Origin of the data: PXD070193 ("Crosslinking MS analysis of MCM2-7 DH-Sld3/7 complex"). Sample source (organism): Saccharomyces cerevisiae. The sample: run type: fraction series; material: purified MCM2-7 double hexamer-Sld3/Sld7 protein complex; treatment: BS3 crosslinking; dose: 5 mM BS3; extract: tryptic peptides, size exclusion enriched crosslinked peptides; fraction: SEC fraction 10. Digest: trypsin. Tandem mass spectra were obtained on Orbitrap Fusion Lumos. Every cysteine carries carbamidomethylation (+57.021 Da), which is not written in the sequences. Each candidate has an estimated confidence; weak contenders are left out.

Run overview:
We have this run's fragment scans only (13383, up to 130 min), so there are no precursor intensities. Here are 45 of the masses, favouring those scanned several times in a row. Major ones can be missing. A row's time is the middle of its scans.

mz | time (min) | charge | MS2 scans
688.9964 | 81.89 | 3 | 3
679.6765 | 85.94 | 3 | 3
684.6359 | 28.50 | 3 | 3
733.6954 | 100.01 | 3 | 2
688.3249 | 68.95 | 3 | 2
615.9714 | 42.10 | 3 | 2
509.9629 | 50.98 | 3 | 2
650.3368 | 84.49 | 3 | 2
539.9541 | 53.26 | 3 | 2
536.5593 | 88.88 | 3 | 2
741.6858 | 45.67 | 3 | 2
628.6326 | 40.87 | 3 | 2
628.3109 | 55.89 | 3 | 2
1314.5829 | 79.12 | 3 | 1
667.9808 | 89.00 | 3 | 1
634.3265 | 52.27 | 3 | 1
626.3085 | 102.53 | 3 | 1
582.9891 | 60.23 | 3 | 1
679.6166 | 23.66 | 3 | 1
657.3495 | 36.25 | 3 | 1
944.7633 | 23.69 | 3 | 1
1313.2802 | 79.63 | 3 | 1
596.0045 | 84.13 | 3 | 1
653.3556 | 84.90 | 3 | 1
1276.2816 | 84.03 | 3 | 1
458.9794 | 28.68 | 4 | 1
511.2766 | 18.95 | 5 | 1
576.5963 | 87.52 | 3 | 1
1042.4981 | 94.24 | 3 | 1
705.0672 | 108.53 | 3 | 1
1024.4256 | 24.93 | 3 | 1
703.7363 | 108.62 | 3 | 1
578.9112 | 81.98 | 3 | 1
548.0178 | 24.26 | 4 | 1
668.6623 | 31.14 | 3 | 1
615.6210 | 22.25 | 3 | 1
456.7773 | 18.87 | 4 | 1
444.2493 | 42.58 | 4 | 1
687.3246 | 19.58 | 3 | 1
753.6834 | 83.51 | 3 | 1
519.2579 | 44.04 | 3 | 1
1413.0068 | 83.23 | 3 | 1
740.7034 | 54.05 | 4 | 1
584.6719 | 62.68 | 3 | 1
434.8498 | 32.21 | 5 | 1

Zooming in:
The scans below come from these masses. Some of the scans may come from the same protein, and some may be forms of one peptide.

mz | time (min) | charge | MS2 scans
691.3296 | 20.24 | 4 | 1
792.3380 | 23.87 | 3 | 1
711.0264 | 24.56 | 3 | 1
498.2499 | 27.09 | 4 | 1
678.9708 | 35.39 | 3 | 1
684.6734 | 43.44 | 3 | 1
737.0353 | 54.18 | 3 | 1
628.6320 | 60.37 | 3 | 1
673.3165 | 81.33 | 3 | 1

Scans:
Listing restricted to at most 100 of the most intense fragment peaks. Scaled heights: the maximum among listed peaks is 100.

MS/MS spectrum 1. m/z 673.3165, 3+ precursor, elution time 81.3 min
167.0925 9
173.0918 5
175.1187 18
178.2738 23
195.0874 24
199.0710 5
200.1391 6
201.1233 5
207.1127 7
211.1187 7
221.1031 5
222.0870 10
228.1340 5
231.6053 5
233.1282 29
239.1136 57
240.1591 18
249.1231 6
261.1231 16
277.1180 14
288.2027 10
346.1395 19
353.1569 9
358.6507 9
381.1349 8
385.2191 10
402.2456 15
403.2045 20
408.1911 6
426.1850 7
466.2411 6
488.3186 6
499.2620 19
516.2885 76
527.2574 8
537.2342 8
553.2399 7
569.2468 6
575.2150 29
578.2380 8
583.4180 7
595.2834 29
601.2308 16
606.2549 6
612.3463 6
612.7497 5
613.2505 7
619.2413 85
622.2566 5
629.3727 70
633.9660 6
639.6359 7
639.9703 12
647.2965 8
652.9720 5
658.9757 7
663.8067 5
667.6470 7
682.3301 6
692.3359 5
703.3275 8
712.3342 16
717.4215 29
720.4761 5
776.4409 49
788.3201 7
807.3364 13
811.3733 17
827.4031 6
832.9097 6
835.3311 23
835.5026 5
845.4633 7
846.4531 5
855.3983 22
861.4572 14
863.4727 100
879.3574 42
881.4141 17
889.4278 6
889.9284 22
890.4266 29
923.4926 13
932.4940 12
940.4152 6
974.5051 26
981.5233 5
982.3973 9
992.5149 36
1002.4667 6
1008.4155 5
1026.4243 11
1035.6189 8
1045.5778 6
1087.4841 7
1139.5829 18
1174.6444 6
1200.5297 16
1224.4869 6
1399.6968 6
Match: THNLEPYFESFINNLR and an aluminium ion in place of three protons (+23.958 Da), position not fixed by the fragments
How sure: fairly high
Alternative assignments: nothing close
Matched peaks:
863.4727,y7
619.2413,b5
516.2885,y4
629.3727,y5
239.1136,b2
776.4409,y6
879.3574,b7
992.5149,y8
233.1282,PY-CO internal
974.5051,y8-H2O
499.2620,y4-NH3
175.1187,y1
1139.5829,y9
881.4141,y14-H2O++
601.2308,b5-H2O
261.1231,PY internal
402.2456,y3
277.1180,FE internal
639.9703,y15+++ M+1
1026.4243,b8
385.2191,y3-NH3
288.2027,y2
358.6507,b6++
353.1569,b3
578.2380,b9++
537.2342,PYFE internal
381.1349,NLE[Cation:Al] internal
667.6470,parent-NH3+++
613.2505,b10-H2O++ M+1
211.1187,a2
845.4633,y7-H2O
639.6359,y15+++
200.1391,NL-CO internal
1399.6968,y11
1224.4869,b10-H2O
408.1911,PYF internal
466.2411,b4
612.3463,y5-NH3
249.1231,FE-CO internal
612.7497,b10-H2O++
846.4531,y7-NH3
228.1340,NL internal
221.1031,b2-H2O
1008.4155,b8-H2O

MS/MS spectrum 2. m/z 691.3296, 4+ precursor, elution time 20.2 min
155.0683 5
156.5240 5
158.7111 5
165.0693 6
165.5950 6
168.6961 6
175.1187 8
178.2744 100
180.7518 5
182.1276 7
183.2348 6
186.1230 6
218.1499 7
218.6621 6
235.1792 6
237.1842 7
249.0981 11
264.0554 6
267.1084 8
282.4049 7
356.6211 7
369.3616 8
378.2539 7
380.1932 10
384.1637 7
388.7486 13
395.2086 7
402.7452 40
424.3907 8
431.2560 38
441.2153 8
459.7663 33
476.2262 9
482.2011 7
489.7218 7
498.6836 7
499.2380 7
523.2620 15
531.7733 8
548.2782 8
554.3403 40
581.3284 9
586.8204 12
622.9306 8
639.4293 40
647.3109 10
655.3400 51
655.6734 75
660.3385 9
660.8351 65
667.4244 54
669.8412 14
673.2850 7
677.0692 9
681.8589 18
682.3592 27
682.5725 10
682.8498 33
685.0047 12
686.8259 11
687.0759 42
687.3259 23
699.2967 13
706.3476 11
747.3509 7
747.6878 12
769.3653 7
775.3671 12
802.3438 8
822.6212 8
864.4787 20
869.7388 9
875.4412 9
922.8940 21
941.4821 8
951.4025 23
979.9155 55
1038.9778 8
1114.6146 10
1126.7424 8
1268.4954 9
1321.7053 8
Match: RVLGQLHGGPSSCSATGTN[Deamidated]RSDQYGR
How sure: medium
Alternative assignments: nothing close
From: Protease 1 (P15636, Achromobacter lyticus), a common contaminant, if the peptide is right
Matched peaks:
979.9155,y19++
667.4244,b6
687.0759,parent-NH3++++
639.4293,a6
554.3403,b5
402.7452,b7++
431.2560,b8++
459.7663,b9++
951.4025,y18++
687.3259,parent-NH3++++ M+1
922.8940,y17++
523.2620,y4
699.2967,y20+++
747.6878,b22+++ M+1
686.8259,parent-H2O++++
441.2153,y7++
175.1187,y1
489.7218,y8-H2O++
747.3509,b22+++

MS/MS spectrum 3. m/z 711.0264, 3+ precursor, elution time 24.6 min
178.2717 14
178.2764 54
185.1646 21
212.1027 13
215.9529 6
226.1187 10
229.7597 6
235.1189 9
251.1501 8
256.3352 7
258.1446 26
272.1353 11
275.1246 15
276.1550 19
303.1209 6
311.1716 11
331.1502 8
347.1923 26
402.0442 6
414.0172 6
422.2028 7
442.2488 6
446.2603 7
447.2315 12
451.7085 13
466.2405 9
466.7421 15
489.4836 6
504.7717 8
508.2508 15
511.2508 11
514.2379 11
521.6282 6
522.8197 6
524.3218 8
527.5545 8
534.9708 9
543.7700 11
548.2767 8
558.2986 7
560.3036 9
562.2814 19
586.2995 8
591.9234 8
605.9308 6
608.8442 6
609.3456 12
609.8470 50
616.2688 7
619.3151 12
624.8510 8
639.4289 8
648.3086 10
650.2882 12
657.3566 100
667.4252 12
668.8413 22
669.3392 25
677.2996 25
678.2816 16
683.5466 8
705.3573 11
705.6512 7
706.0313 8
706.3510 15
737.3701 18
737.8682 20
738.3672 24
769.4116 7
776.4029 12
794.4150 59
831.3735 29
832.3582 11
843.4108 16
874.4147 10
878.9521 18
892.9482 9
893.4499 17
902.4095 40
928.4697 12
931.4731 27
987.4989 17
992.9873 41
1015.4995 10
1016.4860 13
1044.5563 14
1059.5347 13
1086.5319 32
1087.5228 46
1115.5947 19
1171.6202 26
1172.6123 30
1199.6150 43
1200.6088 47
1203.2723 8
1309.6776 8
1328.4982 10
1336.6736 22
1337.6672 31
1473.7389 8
Match: RDQNYPGAIAIHHPNVAEK at M+1
How sure: very low
Alternative assignments: nothing close
From: Protease 1 (P15636, Achromobacter lyticus), a common contaminant, if the peptide is right
Matched peaks:
657.3566,y6
794.4150,y7
1200.6088,b11 M+1
1199.6150,b11
902.4095,b8
1086.5319,b10
1337.6672,b12 M+1
831.3735,b7
931.4731,y8
258.1446,y2-H2O
1171.6202,a11
347.1923,y3
677.2996,b5
669.3392,b12++ M+1
738.3672,b13++ M+2
668.8413,b12++
1336.6736,b12
737.8682,b13++ M+1
276.1550,y2
1115.5947,y10
737.3701,b13++
987.4989,y18++
466.7421,y8++ M+1
508.2508,b9++
1044.5563,y9
451.7085,b8++
776.4029,y7-H2O
514.2379,b4
511.2508,PNVAE internal
311.1716,PNV internal
543.7700,b10++
272.1353,b2
226.1187,PGA internal
1015.4995,b9
874.4147,a8
466.2405,y8++
560.3036,y5
1473.7389,b13
446.2603,y4
558.2986,y10++

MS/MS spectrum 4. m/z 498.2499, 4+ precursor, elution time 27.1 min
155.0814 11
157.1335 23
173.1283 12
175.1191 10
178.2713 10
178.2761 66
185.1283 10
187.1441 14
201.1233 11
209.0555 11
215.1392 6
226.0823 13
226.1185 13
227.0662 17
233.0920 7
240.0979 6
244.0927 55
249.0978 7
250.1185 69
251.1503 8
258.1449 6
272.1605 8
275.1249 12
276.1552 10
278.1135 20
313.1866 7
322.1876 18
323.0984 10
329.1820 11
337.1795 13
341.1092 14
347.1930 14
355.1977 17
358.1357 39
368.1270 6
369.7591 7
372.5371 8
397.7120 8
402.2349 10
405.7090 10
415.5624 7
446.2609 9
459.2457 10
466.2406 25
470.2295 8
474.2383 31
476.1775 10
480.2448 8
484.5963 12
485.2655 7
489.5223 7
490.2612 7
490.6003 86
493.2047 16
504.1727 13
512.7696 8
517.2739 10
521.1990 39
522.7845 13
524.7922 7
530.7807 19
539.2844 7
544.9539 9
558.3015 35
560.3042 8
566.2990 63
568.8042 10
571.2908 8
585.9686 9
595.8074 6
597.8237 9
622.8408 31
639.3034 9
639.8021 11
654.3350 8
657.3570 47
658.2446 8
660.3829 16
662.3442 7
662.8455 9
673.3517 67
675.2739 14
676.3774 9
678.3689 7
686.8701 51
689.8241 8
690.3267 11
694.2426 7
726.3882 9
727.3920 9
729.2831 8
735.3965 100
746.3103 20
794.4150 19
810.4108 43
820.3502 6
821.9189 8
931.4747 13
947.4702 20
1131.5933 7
Match: DQNYPGAIAIHHP[Oxidation]NVAEK
How sure: low
Alternative assignments: DQNYPGAIAIHH[Oxidation]PNVAEK [very low]; DQNYPGAIAIH[Oxidation]HPNVAEK [very low]
The site of the modification is ambiguous.
From: Protease 1 (P15636, Achromobacter lyticus), a common contaminant, if the peptide is right
Matched peaks for the leading candidate:
735.3965,y14++
490.6003,y14+++
250.1185,NY-CO internal
673.3517,y6
566.2990,y10++
244.0927,b2
686.8701,y13++
810.4108,y7
521.1990,b4
358.1357,b3
622.8408,y11++
474.2383,y8++
157.1335,AI-CO internal
278.1135,NY internal
746.3103,b7
947.4702,y8
530.7807,y9++
322.1876,AIH internal
227.0662,b2-NH3
493.2047,a4
347.1930,y3
341.1092,b3-NH3
675.2739,b6
504.1727,b4-NH3
226.1185,PGA internal
226.0823,b2-H2O
337.1795,y6++
275.1249,HH internal
329.1820,y3-H2O
155.0814,PG internal
405.7090,y7++
185.1283,AI internal
459.2457,AIHH internal
276.1552,y2
446.2609,y4
544.9539,y15+++
726.3882,y14-H2O++
658.2446,b6-NH3
560.3042,y5
251.1503,IH internal
729.2831,b7-NH3
1131.5933,y10
313.1866,GAIA internal
415.5624,y11+++
258.1449,y2-H2O

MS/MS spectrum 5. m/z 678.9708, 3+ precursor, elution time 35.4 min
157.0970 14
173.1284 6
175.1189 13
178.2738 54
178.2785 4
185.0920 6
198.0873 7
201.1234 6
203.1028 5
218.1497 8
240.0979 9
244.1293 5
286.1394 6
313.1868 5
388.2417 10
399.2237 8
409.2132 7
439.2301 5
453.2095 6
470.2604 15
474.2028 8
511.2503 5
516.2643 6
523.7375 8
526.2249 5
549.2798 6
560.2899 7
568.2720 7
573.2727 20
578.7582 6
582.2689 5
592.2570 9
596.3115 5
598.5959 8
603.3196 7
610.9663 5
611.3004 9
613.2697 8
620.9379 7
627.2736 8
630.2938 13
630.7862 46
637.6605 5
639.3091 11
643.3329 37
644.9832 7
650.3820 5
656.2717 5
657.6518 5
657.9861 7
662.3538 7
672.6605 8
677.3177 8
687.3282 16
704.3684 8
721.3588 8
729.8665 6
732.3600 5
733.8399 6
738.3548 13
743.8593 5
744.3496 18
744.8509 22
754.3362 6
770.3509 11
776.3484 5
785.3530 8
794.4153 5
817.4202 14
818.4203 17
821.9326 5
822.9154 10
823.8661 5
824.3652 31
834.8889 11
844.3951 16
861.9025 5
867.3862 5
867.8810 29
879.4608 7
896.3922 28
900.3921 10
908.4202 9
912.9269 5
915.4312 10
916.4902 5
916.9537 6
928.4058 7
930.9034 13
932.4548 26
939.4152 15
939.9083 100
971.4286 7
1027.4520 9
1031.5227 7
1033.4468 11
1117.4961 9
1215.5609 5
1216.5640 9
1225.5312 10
Match: no confident match

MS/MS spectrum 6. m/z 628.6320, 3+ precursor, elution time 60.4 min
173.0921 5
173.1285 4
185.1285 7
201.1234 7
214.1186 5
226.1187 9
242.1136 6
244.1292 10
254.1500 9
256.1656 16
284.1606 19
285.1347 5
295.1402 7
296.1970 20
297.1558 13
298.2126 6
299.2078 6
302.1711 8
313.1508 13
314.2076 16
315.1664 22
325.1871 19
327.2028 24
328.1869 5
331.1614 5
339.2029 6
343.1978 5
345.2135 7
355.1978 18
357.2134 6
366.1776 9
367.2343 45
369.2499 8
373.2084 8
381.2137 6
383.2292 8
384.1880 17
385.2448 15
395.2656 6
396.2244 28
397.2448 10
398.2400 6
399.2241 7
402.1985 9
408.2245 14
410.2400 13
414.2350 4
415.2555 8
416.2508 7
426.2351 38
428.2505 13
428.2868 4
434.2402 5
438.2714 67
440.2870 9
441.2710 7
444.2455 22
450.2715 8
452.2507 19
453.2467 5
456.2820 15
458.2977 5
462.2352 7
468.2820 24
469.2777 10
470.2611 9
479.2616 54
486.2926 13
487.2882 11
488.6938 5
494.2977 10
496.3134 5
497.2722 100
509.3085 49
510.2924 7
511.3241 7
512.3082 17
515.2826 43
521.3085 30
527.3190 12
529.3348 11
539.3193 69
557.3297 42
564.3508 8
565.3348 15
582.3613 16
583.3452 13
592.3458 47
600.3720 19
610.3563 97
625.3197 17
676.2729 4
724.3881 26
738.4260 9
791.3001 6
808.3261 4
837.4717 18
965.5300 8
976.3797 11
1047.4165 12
Match: FHEFDDQGALVDYSLK
How sure: fairly high
Alternative assignments: nothing close
From: E3 ubiquitin-protein ligase TOM1 (TOM1, Q03280)
Matched peaks:
724.3881,y6
837.4717,y7
625.3197,y5
1047.4165,b9
976.3797,b8
965.5300,y9
510.2924,y4
791.3001,b6
488.6938,b8++
285.1347,b2
676.2729,b5

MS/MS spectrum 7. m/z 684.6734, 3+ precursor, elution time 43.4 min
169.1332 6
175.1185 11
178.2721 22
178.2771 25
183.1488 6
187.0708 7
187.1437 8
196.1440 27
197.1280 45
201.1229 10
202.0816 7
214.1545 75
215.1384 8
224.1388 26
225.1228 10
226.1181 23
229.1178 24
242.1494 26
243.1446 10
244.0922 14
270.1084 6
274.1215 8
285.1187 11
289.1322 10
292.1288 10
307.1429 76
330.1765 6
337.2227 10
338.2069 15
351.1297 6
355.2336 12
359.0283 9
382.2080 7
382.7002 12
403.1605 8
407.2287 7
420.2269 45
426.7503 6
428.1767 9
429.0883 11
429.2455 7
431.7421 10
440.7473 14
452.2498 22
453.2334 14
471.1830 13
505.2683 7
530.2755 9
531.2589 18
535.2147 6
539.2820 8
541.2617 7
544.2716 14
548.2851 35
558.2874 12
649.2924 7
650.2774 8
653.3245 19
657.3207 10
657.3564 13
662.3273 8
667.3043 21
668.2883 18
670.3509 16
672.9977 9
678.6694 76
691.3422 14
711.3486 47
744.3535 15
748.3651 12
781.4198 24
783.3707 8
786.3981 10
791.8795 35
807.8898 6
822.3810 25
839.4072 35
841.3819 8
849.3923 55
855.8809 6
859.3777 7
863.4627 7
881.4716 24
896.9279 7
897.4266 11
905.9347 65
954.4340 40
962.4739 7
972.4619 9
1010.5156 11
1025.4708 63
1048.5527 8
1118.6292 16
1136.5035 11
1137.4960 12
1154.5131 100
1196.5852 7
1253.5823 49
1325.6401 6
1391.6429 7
Match: QLLDSNKVEADQYQLCK
How sure: high
Alternative assignments: nothing close
From: E3 ubiquitin-protein ligase TOM1 (TOM1, Q03280)
Matched peaks:
1154.5131,y9
307.1429,y2
678.6694,parent-H2O+++
214.1545,a2
905.9347,y15++
1025.4708,y8
849.3923,y14++
1253.5823,y10
711.3486,y5
420.2269,y3
954.4340,y7
839.4072,y6
548.2851,y4
791.8795,y13++
224.1388,b2-H2O
242.1494,b2
822.3810,y6-NH3
781.4198,b7-H2O
881.4716,b8-NH3
229.1178,LD internal
452.2498,b4-H2O
653.3245,b6-H2O
531.2589,y4-NH3
338.2069,b3-NH3
744.3535,b13-NH3++
453.2334,b4-NH3
691.3422,y11++
440.7473,b8-H2O++
244.0922,DQ internal
355.2336,b3
748.3651,y12++
1137.4960,y9-NH3
897.4266,y15-NH3++
1010.5156,b9-NH3
1136.5035,y9-H2O
243.1446,NK internal
225.1228,b2-NH3
337.2227,b3-H2O
289.1322,y2-H2O
201.1229,LD-CO internal
292.1288,QY internal
530.2755,y4-H2O
783.3707,y13-NH3++
662.3273,b12-H2O++
539.2820,b5-H2O
274.1215,LC internal
896.9279,y15-H2O++
187.0708,AD internal
1196.5852,b11-NH3
962.4739,y16++
505.2683,b9-H2O++
202.0816,SN internal
429.2455,SNKV internal
535.2147,DQYQ internal
330.1765,SNK internal
807.8898,b14-H2O++

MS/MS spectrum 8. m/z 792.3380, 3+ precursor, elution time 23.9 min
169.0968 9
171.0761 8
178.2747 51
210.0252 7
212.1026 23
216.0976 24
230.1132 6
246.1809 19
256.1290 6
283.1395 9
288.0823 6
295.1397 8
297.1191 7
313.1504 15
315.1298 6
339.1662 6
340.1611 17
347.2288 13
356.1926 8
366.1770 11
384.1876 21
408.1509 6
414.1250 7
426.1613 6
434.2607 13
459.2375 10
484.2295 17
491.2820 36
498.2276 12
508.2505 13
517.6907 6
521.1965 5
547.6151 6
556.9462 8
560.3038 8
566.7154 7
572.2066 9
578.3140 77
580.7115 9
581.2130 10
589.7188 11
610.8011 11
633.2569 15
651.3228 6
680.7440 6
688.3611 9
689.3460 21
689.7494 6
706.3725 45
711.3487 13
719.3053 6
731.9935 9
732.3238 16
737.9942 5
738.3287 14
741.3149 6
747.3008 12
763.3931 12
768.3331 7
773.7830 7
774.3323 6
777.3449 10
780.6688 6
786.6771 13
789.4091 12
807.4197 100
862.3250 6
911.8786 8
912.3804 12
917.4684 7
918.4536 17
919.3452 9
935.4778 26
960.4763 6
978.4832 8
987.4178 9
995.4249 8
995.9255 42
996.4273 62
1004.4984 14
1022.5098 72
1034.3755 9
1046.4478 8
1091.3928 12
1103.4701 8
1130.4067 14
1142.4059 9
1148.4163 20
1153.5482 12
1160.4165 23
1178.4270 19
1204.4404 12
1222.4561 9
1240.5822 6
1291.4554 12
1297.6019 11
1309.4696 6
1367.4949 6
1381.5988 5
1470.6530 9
Match: PNTPAS[Phospho]GANGDGSM[Oxidation]SQTQSGSTVK
How sure: medium
Alternative assignments: PNTP[Oxidation]ASGANGDGS[Phospho]MSQTQSGSTVK [very low]; PNT[Phospho]PASGANGDGSM[Oxidation]SQTQSGSTVK [very low]; PNTPASGANGDGS[Phospho]M[Oxidation]SQTQSGSTVK [very low]
The site of the modification is ambiguous.
From: Protease 1 (P15636, Achromobacter lyticus), a common contaminant
Matched peaks for the leading candidate:
807.4197,y8
578.3140,y6
1022.5098,y10
706.3725,y7
491.2820,y5
935.4778,y9
212.1026,b2
384.1876,NTPA internal
689.3460,y7-NH3
246.1809,y2
918.4536,y9-NH3
313.1504,b3
1004.4984,y10-H2O
347.2288,y3
434.2607,y4
789.4091,y8-H2O
459.2375,y9-H2O++
688.3611,y7-H2O
295.1397,b3-H2O
560.3038,y6-H2O
917.4684,y9-H2O

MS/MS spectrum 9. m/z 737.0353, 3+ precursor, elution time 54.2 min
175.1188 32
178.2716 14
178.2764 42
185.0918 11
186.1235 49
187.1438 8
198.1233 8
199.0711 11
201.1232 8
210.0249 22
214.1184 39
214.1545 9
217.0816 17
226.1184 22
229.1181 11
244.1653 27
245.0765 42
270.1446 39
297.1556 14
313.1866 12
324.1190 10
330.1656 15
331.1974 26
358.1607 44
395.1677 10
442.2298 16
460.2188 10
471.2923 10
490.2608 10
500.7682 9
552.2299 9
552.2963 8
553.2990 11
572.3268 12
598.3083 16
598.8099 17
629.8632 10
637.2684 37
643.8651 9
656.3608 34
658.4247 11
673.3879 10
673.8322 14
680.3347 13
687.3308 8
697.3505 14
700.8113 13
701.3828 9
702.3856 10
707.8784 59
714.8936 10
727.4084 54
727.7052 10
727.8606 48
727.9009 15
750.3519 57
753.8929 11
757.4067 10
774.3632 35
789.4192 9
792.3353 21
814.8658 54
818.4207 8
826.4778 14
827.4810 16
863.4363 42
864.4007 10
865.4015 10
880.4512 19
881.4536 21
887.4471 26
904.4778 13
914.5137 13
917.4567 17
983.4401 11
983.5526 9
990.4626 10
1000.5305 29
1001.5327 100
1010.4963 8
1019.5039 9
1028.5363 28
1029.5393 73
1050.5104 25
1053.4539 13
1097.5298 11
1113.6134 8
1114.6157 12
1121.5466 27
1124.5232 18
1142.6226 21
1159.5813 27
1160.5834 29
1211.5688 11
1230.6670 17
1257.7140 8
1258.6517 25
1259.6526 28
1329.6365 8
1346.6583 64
Match: [Acetyl]-SHQNQLIPQAYISNFHNR
How sure: high
Alternative assignments: nothing close
From: Chromatin structure-remodeling complex subunit SFH1 (SFH1, Q06168)
Matched peaks:
1346.6583,y11
750.3519,b6
863.4363,b7
637.2684,b5
774.3632,y6
175.1188,y1
1160.5834,b10 M+1
1121.5466,y9
1159.5813,b10
887.4471,y7
1050.5104,y8
673.8322,y11++
395.1677,b3
687.3308,y5
1329.6365,y11-NH3

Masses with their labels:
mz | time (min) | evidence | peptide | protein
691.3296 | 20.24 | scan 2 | RVLGQLHGGPSSCSATGTN[Deamidated]RSDQYGR (uncertain) | Protease 1 (P15636) of Achromobacter lyticus, a contaminant, if the peptide is right
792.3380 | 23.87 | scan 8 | PNTPAS[Phospho]GANGDGSM[Oxidation]SQTQSGSTVK (site uncertain) | Protease 1 (P15636) of Achromobacter lyticus, a contaminant
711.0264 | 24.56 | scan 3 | RDQNYPGAIAIHHPNVAEK at M+1 (only a guess) | Protease 1 (P15636) of Achromobacter lyticus, a contaminant, if the peptide is right
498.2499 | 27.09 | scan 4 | DQNYPGAIAIHHP[Oxidation]NVAEK (only a guess) | Protease 1 (P15636) of Achromobacter lyticus, a contaminant, if the peptide is right
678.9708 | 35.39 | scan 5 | not assigned | -
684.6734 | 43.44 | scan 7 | QLLDSNKVEADQYQLCK | TOM1
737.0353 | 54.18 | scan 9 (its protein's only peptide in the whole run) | [Acetyl]-SHQNQLIPQAYISNFHNR | SFH1 (rests on one peptide)
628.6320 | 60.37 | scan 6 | FHEFDDQGALVDYSLK | TOM1
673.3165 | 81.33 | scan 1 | THNLEPYFESFINNLR with an aluminium ion in place of three protons (+23.958 Da) (unlocalised) | -

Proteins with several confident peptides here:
- Scans 6 and 7: 2 peptides of E3 ubiquitin-protein ligase TOM1 (TOM1, Q03280). These scans cover residues 1571-1586 and 1809-1825 of its 3268 residues.